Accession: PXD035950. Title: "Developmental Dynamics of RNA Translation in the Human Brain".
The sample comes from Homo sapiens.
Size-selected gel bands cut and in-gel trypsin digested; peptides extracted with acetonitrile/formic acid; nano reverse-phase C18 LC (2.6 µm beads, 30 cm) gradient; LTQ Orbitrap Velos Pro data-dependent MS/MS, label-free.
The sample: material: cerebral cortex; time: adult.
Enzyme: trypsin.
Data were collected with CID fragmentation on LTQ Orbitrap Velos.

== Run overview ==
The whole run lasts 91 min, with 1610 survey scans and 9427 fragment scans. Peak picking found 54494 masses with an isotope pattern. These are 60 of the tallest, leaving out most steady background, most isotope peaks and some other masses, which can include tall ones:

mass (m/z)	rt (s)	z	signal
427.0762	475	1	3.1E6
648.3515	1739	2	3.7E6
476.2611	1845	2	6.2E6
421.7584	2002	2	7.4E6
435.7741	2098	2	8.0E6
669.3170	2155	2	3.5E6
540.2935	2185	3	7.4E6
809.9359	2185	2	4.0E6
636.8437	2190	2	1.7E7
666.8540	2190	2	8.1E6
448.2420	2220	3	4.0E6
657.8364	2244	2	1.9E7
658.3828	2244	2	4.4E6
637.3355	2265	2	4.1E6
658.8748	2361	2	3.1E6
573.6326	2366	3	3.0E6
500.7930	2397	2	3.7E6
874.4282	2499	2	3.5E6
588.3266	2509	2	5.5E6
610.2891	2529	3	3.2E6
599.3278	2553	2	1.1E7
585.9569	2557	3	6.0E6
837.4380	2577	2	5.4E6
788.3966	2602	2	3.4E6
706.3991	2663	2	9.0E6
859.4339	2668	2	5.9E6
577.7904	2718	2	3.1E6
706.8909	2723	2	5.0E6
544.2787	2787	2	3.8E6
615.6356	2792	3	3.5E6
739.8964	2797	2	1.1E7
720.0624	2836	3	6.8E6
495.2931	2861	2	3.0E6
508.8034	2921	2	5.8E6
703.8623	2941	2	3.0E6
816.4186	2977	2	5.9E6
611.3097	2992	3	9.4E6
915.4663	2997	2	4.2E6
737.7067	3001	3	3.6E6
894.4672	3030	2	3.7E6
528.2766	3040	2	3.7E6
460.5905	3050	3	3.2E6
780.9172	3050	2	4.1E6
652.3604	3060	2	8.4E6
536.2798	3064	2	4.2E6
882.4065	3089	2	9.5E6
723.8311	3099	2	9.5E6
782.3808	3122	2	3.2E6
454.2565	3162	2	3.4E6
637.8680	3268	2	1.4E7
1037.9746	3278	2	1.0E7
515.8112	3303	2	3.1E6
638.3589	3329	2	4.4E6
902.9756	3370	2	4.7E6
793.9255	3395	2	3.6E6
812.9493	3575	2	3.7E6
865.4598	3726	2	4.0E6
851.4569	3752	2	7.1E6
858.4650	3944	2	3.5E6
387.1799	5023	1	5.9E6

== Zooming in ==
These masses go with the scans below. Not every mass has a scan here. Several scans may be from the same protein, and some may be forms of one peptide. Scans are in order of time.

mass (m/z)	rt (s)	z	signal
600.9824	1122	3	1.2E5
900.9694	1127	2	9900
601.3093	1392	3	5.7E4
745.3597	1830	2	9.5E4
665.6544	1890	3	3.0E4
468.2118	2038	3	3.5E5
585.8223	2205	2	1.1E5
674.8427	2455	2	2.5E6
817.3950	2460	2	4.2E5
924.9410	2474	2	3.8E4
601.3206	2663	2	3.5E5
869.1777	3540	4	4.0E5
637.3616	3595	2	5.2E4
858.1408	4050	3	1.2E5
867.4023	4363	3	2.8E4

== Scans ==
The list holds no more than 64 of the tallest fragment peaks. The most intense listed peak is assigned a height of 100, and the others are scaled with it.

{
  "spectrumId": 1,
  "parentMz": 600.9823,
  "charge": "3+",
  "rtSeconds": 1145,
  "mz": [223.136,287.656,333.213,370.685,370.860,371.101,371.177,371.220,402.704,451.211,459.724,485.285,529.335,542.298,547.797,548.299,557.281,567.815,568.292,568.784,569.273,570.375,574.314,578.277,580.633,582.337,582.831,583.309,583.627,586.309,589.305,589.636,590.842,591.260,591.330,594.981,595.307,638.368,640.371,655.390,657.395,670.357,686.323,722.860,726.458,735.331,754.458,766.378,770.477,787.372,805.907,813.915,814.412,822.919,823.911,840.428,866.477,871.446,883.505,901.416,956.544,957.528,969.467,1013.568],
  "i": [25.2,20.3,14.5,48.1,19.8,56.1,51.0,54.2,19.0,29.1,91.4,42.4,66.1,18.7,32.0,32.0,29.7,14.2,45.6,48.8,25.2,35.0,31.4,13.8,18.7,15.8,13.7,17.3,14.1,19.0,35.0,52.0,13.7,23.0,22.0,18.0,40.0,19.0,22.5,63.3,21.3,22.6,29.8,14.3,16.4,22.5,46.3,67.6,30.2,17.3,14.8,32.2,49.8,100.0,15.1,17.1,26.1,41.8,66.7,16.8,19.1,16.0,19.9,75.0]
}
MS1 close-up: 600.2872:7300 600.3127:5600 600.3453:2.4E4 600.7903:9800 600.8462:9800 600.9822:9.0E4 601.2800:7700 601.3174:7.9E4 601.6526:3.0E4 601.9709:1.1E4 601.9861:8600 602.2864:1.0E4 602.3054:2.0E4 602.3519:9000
Fragment assignments: 223.136 = y3++, 287.656 = y4++, 402.704 = y6++, 451.211 = y7-NH3++, 459.724 = y7++, 485.285 = b4+, 557.281 = y4-NH3+, 594.981 = precursor-H2O+++, 595.307 = precursor-NH3+++, 638.368 = b6-NH3+, 655.390 = b6+, 686.323 = y5-NH3+, 722.860 = y12++, 726.458 = a7+, 754.458 = b7+, 766.378 = y13++, 787.372 = y6-NH3+, 813.915 = b14++, 814.412 = y14-NH3++, 822.919 = y14++, 866.477 = b8-NH3+, 883.505 = b8+, 901.416 = y7-NH3+
Peptide call: RLSQIGVENTEENRR
ID confidence: near certain
Alternative assignments: none
Source protein: Fructose-bisphosphate aldolase C (ALDOC, P09972)

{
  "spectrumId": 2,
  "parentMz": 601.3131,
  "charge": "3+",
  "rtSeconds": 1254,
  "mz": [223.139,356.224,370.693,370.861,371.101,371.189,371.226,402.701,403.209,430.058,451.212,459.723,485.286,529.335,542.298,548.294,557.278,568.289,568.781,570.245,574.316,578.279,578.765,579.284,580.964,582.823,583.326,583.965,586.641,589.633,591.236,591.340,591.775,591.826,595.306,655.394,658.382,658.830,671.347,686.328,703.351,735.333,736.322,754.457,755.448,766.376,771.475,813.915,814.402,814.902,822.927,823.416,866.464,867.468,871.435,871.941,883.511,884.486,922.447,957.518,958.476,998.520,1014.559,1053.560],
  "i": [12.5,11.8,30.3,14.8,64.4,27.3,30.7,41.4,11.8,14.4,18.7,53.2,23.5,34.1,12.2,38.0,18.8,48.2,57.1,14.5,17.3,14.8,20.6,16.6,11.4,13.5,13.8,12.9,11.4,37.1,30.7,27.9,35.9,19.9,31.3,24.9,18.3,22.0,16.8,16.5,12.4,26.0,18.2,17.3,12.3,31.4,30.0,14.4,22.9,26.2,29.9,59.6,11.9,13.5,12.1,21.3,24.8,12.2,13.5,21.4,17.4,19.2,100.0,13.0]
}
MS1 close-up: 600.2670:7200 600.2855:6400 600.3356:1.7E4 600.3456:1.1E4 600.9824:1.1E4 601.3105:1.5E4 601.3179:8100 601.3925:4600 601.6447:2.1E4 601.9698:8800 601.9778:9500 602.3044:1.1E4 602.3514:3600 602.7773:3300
Fragment assignments: 223.139 = y3++, 402.701 = y6++, 451.212 = y7-NH3++, 459.723 = y7++, 485.286 = b4+, 557.278 = y4-NH3+, 574.316 = y4+, 595.306 = precursor-NH3+++, 655.394 = b6+, 658.830 = y11++, 686.328 = y5-NH3+, 703.351 = y5+, 754.457 = b7+, 766.376 = y13++, 813.915 = b14++, 814.402 = y14-NH3++, 814.902 = y14-NH3++ 13C, 822.927 = y14++, 866.464 = b8-NH3+, 867.468 = b8-NH3+ 13C, 883.511 = b8+
Peptide call: RLSQIGVENTEENRR picked at isotope +1
ID confidence: toss-up
Alternative assignments: RLSQIGVEN[Deamidated]TEENRR - long shot
Source protein: Fructose-bisphosphate aldolase C (ALDOC, P09972)

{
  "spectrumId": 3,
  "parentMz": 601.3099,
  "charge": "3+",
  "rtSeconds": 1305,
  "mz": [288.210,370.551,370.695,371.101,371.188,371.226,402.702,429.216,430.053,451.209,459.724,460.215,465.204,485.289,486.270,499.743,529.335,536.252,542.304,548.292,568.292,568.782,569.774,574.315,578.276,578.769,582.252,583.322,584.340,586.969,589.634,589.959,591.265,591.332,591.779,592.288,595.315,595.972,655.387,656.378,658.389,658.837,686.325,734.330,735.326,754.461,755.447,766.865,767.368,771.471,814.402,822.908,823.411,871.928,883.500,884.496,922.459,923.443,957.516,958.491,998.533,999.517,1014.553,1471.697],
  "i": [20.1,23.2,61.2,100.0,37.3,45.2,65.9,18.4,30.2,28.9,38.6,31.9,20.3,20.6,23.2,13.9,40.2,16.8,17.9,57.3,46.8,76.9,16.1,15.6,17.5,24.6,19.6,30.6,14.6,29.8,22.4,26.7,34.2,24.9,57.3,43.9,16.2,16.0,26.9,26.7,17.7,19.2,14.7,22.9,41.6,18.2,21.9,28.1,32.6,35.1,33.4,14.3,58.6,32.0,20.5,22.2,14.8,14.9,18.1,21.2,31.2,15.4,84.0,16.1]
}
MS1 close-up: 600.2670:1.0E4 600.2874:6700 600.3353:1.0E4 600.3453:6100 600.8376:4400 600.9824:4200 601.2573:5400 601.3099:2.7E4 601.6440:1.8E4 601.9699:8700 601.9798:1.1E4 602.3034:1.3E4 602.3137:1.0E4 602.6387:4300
Relative to scan 1, this peptide measures about 0.98 Da heavier. Recurring here: that scan's y6++ and y7++. Shifted by that mass, divided by the ion's charge: that scan's b4+ to 486.270, b6+ to 656.378, b7+ to 755.447, b8+ to 884.496, b14++ to 814.402.
Fragment assignments: 402.702 = y6++, 451.209 = y7-NH3++, 459.724 = y7++, 486.270 = b4+, 574.315 = y4+, 595.315 = precursor-H2O+++, 656.378 = b6+, 658.837 = y11++, 686.325 = y5-NH3+, 755.447 = b7+, 766.865 = y13++, 767.368 = y13++ 13C, 814.402 = b14++, 823.411 = y14++, 884.496 = b8+, 998.533 = b9+, 1471.697 = b13+
Peptide call: RLSQ[Deamidated]IGVENTEENRR
ID confidence: very likely
Alternative assignments: RLSQIGVEN[Deamidated]TEENRR - long shot
Too few site-determining ions to place the modification firmly.
Source protein: Fructose-bisphosphate aldolase C (ALDOC, P09972)

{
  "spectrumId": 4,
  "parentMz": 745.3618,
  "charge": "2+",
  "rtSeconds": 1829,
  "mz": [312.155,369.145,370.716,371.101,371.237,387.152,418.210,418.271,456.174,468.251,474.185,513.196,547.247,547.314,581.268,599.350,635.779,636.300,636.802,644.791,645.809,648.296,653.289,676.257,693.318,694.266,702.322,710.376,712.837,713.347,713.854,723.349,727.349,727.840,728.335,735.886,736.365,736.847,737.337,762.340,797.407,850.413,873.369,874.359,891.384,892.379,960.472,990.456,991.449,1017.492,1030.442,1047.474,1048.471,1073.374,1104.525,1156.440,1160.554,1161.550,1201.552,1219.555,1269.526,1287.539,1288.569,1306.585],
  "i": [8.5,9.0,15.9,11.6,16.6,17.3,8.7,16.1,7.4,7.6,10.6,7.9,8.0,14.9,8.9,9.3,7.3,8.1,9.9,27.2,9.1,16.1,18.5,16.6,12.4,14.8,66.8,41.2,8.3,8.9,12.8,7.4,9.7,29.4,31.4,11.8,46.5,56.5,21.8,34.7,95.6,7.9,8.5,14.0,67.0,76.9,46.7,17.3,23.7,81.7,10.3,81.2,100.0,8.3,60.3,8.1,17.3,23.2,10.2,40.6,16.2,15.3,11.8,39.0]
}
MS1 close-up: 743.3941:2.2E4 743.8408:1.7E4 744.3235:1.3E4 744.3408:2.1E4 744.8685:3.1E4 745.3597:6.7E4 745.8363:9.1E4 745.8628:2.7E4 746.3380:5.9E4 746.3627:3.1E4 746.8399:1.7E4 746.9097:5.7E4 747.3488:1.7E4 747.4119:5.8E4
Fragment assignments: 312.155 = b3-H2O+, 418.210 = y3+, 474.185 = internal ENTE, 547.247 = y4+, 599.350 = b6+, 636.300 = y11-H2O++, 636.802 = y11-H2O++ 13C, 648.296 = y5+, 710.376 = b7-H2O+, 736.365 = precursor-H2O++, 736.847 = precursor-NH3++, 762.340 = y6+, 873.369 = y7-H2O+, 874.359 = y7-NH3+, 891.384 = y7+, 990.456 = y8+, 1030.442 = y9-NH3+, 1047.474 = y9+, 1048.471 = y9+ 13C, 1160.554 = y10+, 1161.550 = y10+ 13C, 1201.552 = b11+
Peptide call: LSQ[Deamidated]IGVENTEENR
ID confidence: near certain
Alternative assignments: none
Source protein: Fructose-bisphosphate aldolase C (ALDOC, P09972)

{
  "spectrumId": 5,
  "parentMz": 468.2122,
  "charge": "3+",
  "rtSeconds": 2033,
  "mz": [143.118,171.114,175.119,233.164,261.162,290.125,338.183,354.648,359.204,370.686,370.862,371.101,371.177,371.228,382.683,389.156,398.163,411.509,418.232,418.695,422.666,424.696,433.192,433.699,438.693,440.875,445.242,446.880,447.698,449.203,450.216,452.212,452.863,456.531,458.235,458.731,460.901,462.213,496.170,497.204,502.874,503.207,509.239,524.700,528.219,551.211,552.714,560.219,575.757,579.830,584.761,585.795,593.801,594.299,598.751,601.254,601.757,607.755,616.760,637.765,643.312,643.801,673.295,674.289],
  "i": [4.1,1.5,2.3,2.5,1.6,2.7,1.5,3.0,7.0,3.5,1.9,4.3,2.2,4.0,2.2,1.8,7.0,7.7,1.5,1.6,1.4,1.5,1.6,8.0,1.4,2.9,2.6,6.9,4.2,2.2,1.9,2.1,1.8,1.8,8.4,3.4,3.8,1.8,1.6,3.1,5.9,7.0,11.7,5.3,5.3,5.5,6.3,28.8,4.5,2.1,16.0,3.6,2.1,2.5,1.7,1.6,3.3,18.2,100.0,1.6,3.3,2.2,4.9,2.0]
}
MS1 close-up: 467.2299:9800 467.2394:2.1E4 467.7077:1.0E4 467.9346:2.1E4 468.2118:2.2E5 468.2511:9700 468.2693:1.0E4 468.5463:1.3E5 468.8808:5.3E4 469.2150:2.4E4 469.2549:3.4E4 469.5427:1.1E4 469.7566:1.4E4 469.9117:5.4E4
Fragment assignments: 143.118 = a2+, 171.114 = b2+, 411.509 = y12+++, 445.242 = y5-CH4SO+, 446.880 = precursor-CH4SO+++, 449.203 = y13+++, 452.212 = y4+, 462.213 = precursor-H2O+++, 509.239 = y5+, 524.700 = y10++, 528.219 = y11-CH4SO++, 551.211 = y11-H2O++, 560.219 = y11++, 584.761 = y12-CH4SO++, 607.755 = y12-H2O++, 616.760 = y12++
Peptide call: GILAADESVGSM[Oxidation]AK + a calcium ion in place of two protons (+37.947 Da) (site open)
ID confidence: toss-up
Alternative assignments: none
Source protein: Fructose-bisphosphate aldolase C (ALDOC, P09972), if the peptide is right

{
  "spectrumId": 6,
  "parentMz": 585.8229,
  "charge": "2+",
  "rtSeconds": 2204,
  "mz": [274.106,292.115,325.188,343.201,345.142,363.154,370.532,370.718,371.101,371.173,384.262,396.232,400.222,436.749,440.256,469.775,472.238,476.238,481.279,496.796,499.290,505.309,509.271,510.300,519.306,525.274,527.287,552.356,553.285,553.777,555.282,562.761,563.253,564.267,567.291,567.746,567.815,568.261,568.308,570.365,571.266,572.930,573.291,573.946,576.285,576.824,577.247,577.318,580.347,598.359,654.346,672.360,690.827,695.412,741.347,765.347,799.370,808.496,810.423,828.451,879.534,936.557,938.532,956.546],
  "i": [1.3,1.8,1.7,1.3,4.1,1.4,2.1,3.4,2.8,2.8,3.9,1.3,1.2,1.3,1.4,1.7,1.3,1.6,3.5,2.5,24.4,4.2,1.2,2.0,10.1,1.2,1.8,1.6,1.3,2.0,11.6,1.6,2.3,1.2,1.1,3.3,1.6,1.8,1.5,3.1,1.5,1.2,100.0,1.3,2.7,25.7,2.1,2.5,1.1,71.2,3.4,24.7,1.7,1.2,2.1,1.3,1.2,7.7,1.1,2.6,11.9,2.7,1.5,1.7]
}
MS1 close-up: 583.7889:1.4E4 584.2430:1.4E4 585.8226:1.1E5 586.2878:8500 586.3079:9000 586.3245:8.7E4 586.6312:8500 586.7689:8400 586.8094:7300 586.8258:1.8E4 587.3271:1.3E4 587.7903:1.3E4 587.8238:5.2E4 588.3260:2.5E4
Fragment assignments: 274.106 = y3-H2O+, 292.115 = y3+, 325.188 = b3-H2O+, 343.201 = b3+, 345.142 = y4-H2O+, 363.154 = y4+, 384.262 = internal KGVV, 400.222 = b4+, 440.256 = internal PLAGT, 469.775 = y10-H2O++, 476.238 = y5+, 481.279 = b5-H2O+, 499.290 = b5+, 510.300 = b11-H2O++, 519.306 = b11++, 527.287 = y11-H2O++, 555.282 = y6-H2O+, 570.365 = a6+, 573.291 = y6+, 576.824 = precursor-H2O++, 577.318 = precursor-NH3++, 580.347 = b6-H2O+, 598.359 = b6+, 654.346 = y7-H2O+, 672.360 = y7+, 695.412 = b7+, 808.496 = b8+, 828.451 = y9+, 879.534 = b9+, 936.557 = b10+, 938.532 = y10-H2O+, 956.546 = y10+
Peptide call: VDKGVVPLAGTD
ID confidence: near certain
Alternative assignments: none
Source protein: Fructose-bisphosphate aldolase C (ALDOC, P09972)

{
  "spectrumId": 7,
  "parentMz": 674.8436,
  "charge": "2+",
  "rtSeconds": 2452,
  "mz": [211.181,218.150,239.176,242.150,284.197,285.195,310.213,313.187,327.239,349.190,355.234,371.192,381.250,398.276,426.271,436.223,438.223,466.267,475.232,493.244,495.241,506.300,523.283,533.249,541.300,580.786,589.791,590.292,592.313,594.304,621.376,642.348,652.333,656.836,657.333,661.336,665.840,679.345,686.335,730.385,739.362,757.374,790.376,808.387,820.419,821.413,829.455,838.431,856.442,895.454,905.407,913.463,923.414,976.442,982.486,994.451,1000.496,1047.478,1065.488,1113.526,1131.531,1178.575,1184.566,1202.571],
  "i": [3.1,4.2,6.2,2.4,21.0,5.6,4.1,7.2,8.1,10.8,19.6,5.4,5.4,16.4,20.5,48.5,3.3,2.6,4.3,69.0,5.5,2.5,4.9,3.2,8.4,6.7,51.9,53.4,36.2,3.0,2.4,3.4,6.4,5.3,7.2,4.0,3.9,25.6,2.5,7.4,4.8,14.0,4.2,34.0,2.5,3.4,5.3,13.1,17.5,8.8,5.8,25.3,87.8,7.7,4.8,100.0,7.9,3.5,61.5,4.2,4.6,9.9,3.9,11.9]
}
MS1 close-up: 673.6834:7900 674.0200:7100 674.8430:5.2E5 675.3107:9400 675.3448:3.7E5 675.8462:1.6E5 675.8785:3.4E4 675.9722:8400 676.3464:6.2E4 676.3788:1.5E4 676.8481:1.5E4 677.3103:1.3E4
Fragment assignments: 218.150 = y2+, 284.197 = b3+, 327.239 = a4+, 349.190 = y3+, 355.234 = b4+, 371.192 = internal LAAD, 398.276 = a5+, 426.271 = b5+, 436.223 = y4+, 475.232 = y5-H2O+, 493.244 = y5+, 523.283 = b6-H2O+, 533.249 = y11++, 541.300 = b6+, 580.786 = y12-H2O++, 589.791 = y12++, 590.292 = y12++ 13C, 592.313 = y6+, 652.333 = b7-H2O+, 661.336 = y7-H2O+, 665.840 = precursor-H2O++, 679.345 = y7+, 739.362 = b8-H2O+, 757.374 = b8+, 790.376 = y8-H2O+, 808.387 = y8+, 838.431 = b9-H2O+, 856.442 = b9+, 895.454 = b10-H2O+, 905.407 = y9-H2O+, 913.463 = b10+, 923.414 = y9+, 976.442 = y10-H2O+, 982.486 = b11-H2O+, 994.451 = y10+, 1000.496 = b11+, 1047.478 = y11-H2O+, 1065.488 = y11+, 1113.526 = b12-H2O+, 1131.531 = b12+, 1178.575 = y12+, 1184.566 = b13-H2O+, 1202.571 = b13+
Peptide call: GILAADESVGSMAK
ID confidence: near certain
Alternative assignments: none
Source protein: Fructose-bisphosphate aldolase C (ALDOC, P09972)

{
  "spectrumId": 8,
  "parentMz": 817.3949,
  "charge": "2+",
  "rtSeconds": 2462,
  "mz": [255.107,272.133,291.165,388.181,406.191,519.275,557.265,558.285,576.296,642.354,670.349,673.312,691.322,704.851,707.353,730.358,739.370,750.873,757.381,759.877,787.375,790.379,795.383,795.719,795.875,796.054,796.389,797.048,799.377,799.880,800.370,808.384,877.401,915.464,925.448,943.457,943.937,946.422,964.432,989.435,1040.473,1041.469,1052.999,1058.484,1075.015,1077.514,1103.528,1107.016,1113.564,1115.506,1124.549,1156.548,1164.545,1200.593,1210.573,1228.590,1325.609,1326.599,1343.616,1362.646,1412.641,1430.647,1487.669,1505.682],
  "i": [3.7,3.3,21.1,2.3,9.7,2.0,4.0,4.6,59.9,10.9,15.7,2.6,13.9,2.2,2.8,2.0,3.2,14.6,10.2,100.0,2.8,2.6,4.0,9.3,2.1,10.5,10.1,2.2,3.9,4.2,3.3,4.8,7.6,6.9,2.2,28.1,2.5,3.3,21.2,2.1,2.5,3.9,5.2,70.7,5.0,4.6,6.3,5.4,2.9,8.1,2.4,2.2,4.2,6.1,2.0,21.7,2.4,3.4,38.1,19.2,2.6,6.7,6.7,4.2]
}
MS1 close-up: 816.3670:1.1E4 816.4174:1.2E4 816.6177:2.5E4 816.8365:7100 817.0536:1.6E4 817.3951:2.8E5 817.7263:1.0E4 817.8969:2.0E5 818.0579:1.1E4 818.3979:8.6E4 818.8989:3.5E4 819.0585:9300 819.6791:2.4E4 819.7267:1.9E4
Fragment assignments: 255.107 = b2-NH3+, 272.133 = b2+, 291.165 = y3+, 388.181 = y4-H2O+, 406.191 = y4+, 519.275 = y5+, 557.265 = b5+, 558.285 = y6-H2O+, 576.296 = y6+, 642.354 = a6+, 670.349 = b6+, 673.312 = y7-H2O+, 691.322 = y7+, 739.370 = b7-H2O+, 750.873 = y14-H2O++, 757.381 = b7+, 759.877 = y14++, 808.384 = precursor-H2O++, 877.401 = y8+, 915.464 = a8+, 925.448 = b8-H2O+, 943.457 = b8+, 946.422 = y9-H2O+, 964.432 = y9+, 1040.473 = b9-H2O+, 1058.484 = b9+, 1077.514 = y10+, 1115.506 = b10+, 1164.545 = y11+, 1200.593 = a11+, 1210.573 = b11-H2O+, 1228.590 = b11+, 1325.609 = b12-H2O+, 1326.599 = b12-NH3+, 1343.616 = b12+, 1362.646 = y13+, 1412.641 = b13-H2O+, 1430.647 = b13+, 1487.669 = b14+
Peptide call: N[Deamidated]RPTSISWDGLDSGK
ID confidence: near certain
Alternative assignments: none
Source protein: Phosphatidylethanolamine-binding protein 1 (PEBP1, P30086)

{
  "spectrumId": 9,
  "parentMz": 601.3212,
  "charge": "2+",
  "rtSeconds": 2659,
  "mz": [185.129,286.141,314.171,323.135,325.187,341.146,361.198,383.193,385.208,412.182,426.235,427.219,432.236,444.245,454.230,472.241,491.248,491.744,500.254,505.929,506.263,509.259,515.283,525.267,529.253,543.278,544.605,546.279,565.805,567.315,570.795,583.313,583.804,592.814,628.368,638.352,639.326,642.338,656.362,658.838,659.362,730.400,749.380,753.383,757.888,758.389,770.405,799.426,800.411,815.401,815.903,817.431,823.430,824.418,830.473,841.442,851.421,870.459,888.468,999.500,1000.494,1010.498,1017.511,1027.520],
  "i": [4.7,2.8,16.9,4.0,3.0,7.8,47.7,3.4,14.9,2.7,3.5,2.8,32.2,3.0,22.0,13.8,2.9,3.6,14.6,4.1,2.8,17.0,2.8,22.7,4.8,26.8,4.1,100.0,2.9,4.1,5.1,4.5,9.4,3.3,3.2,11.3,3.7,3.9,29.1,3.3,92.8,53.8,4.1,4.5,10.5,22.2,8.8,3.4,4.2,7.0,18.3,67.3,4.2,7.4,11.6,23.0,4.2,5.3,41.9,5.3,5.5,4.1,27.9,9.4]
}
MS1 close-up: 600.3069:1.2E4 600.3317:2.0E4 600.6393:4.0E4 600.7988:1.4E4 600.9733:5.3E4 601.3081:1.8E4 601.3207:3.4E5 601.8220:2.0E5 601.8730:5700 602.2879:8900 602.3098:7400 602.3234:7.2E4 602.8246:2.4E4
Fragment assignments: 185.129 = b2+, 314.171 = b3+, 361.198 = y2+, 385.208 = b4+, 432.236 = y3+, 444.245 = a5+, 454.230 = b5-H2O+, 472.241 = b5+, 500.254 = y9-H2O++, 509.259 = y9++, 515.283 = a6+, 525.267 = b6-H2O+, 529.253 = y4-NH3+, 543.278 = b6+, 546.279 = y4+, 565.805 = y10++, 628.368 = a7+, 638.352 = b7-H2O+, 642.338 = y5-NH3+, 656.362 = b7+, 659.362 = y5+, 730.400 = y6+, 753.383 = b8-NH3+, 770.405 = b8+, 799.426 = y7-H2O+, 800.411 = y7-NH3+, 817.431 = y7+, 823.430 = b9-H2O+, 824.418 = b9-NH3+, 841.442 = b9+, 870.459 = y8-H2O+, 888.468 = y8+, 999.500 = y9-H2O+, 1000.494 = y9-NH3+, 1010.498 = b10-NH3+, 1017.511 = y9+, 1027.520 = b10+
Peptide call: ALQ[Deamidated]ASALNAWR
ID confidence: near certain
Alternative assignments: none
Source protein: Fructose-bisphosphate aldolase C (ALDOC, P09972)

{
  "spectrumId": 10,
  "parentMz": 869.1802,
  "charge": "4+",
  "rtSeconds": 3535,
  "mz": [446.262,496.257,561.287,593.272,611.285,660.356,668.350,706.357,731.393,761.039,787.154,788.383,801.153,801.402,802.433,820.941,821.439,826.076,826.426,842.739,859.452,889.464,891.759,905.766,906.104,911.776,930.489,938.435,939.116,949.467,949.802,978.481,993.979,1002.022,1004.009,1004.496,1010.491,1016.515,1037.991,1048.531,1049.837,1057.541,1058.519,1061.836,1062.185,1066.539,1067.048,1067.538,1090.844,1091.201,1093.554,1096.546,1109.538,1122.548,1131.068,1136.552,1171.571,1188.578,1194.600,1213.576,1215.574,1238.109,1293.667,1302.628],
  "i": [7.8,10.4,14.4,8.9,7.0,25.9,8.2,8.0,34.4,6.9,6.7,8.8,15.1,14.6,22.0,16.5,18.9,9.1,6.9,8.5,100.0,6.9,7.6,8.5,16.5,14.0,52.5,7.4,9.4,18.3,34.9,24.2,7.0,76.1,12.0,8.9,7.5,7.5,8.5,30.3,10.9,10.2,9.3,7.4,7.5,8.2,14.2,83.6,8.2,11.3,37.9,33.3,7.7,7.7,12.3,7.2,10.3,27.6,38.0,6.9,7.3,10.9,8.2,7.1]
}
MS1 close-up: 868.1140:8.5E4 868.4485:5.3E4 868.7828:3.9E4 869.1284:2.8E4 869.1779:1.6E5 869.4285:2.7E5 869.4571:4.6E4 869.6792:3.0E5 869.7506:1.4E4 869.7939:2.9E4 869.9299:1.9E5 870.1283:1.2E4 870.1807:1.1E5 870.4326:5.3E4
Fragment assignments: 446.262 = y4+, 561.287 = y5+, 660.356 = y6+, 668.350 = y19+++, 731.393 = y7+, 802.433 = y8+, 820.941 = y16++, 821.439 = y16++ 13C, 859.452 = y9+, 889.464 = y17++, 930.489 = y10+, 1002.022 = y19++, 1057.541 = y20-H2O++, 1066.539 = y20++, 1067.048 = y20++ 13C, 1093.554 = y11+, 1109.538 = b31+++, 1122.548 = y21-NH3++, 1131.068 = y21++, 1188.578 = y22++, 1194.600 = y12+, 1238.109 = y23++, 1293.667 = y13+, 1302.628 = y24++
Peptide call: WSGPLSLQEVDEQ[Deamidated]PQHPLHVTYAGAAVDELGK picked at isotope +1
ID confidence: toss-up
Alternative assignments: WSGPLSLQ[Deamidated]EVDEQ[Deamidated]PQHPLHVTYAGAAVDELGK - long shot
A deamidated peptide is hard to tell from a heavier isotope of the unmodified one.
Source protein: Phosphatidylethanolamine-binding protein 1 (PEBP1, P30086)

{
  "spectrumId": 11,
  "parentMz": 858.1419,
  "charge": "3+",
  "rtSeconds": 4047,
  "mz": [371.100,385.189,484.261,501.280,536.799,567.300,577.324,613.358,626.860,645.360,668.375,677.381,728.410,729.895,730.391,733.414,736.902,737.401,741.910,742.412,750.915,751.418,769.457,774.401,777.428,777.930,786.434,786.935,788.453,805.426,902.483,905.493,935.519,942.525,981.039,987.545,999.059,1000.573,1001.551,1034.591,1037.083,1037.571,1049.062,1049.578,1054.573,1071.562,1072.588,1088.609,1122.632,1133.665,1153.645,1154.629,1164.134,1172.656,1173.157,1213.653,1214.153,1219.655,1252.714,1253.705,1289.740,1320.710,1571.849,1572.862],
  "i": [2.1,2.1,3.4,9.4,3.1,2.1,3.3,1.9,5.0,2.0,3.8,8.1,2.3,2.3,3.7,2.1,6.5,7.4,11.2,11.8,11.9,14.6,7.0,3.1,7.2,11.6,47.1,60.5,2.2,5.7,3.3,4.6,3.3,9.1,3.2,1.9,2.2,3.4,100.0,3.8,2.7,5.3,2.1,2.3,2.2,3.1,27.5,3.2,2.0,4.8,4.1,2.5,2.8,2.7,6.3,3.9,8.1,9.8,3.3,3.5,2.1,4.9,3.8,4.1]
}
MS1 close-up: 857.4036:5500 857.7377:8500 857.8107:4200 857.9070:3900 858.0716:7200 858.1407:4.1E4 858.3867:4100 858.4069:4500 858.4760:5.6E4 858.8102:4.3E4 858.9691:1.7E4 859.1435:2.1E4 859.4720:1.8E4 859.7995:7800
Fragment assignments: 385.189 = internal PGMV, 484.261 = internal PGMVV, 501.280 = y9++, 536.799 = y10++, 577.324 = y5+, 613.358 = b6+, 626.860 = b12++, 668.375 = b13-H2O++, 677.381 = b13++, 741.910 = b14-H2O++, 742.412 = b14-NH3++, 750.915 = b14++, 751.418 = y14-NH3++, 769.457 = b7+, 777.428 = b15-H2O++, 777.930 = b15-NH3++, 786.434 = b15++, 786.935 = b15++ 13C, 805.426 = y7+, 902.483 = y17++, 1001.551 = y9+, 1037.083 = y19++, 1049.062 = b20++, 1054.573 = b10+, 1072.588 = y10+, 1153.645 = b11+, 1164.134 = b22++, 1172.656 = y22++, 1173.157 = y22++ 13C, 1213.653 = b23++, 1214.153 = b23++ 13C, 1219.655 = y11+, 1252.714 = b12+, 1320.710 = y12+, 1571.849 = b15+, 1572.862 = b15+ 13C
Peptide call: VETGILRPGMVVTFAPVN[Deamidated]ITTEVK
ID confidence: very likely
Alternative assignments: none
Source protein: Elongation factor 1-alpha 2 (EEF1A2, Q05639)

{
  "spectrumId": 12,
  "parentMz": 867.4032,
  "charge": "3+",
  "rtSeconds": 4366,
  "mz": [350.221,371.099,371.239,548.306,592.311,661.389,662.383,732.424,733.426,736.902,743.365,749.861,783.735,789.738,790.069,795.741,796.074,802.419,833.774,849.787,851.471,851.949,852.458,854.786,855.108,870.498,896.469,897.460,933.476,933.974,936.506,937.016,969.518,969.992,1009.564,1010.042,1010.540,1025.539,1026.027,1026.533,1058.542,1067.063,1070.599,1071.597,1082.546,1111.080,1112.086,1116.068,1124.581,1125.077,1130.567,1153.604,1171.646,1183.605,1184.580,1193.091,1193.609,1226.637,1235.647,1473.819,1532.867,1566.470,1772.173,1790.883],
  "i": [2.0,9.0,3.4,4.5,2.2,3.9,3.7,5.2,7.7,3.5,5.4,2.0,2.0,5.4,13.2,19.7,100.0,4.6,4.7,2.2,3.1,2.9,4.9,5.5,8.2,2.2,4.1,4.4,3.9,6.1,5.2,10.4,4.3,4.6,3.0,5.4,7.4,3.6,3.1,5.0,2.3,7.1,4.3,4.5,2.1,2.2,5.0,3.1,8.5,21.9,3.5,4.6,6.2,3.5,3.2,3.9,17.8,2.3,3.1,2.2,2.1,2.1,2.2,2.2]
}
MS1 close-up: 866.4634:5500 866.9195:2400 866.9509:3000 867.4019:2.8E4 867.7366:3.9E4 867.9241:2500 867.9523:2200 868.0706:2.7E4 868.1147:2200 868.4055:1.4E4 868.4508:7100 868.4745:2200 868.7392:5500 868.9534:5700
Fragment assignments: 749.861 = b15++, 897.460 = b9+, 1025.539 = b11+, 1082.546 = b12+
Peptide call: MGPGIDRLGGAGMERMGAGLGHGMDR picked at isotope +1
ID confidence: toss-up
Alternative assignments: YDHSEATGSSSWDIQNSFRREK - long shot
The fragments do not clearly separate these candidates.
Source protein: Heterogeneous nuclear ribonucleoprotein M (HNRNPM, P52272), if the peptide is right

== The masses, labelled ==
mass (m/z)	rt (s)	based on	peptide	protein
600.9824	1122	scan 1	RLSQIGVENTEENRR	ALDOC
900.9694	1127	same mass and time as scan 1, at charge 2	RLSQIGVENTEENRR	ALDOC
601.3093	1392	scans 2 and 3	RLSQ[Deamidated]IGVENTEENRR (site uncertain)	ALDOC
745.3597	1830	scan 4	LSQ[Deamidated]IGVENTEENR	ALDOC
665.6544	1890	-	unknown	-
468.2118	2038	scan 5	GILAADESVGSM[Oxidation]AK with a calcium ion in place of two protons (+37.947 Da); the site is not settled (only a guess)	ALDOC, if the peptide is right
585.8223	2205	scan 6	VDKGVVPLAGTD	ALDOC
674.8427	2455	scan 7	GILAADESVGSMAK	ALDOC
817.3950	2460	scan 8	N[Deamidated]RPTSISWDGLDSGK	PEBP1
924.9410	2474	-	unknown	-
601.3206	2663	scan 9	ALQ[Deamidated]ASALNAWR	ALDOC
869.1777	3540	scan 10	WSGPLSLQEVDEQ[Deamidated]PQHPLHVTYAGAAVDELGK picked at isotope +1 (uncertain)	PEBP1
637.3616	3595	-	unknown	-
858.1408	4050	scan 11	VETGILRPGMVVTFAPVN[Deamidated]ITTEVK	EEF1A2
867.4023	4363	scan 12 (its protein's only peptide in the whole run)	MGPGIDRLGGAGMERMGAGLGHGMDR picked at isotope +1 (uncertain)	HNRNPM, if the peptide is right (rests on one peptide)

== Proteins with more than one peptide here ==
- Scans 1, 2, 3, 4, 6, 7 and 9: 5 peptides of Fructose-bisphosphate aldolase C (ALDOC, P09972). These scans cover residues 29-57, 109-120 and 305-315 of its 364 residues. Scan 5 may belong here too.
- Scans 8 and 10: 2 peptides of Phosphatidylethanolamine-binding protein 1 (PEBP1, P30086). These scans cover residues 8-39 and 48-62 of its 187 residues.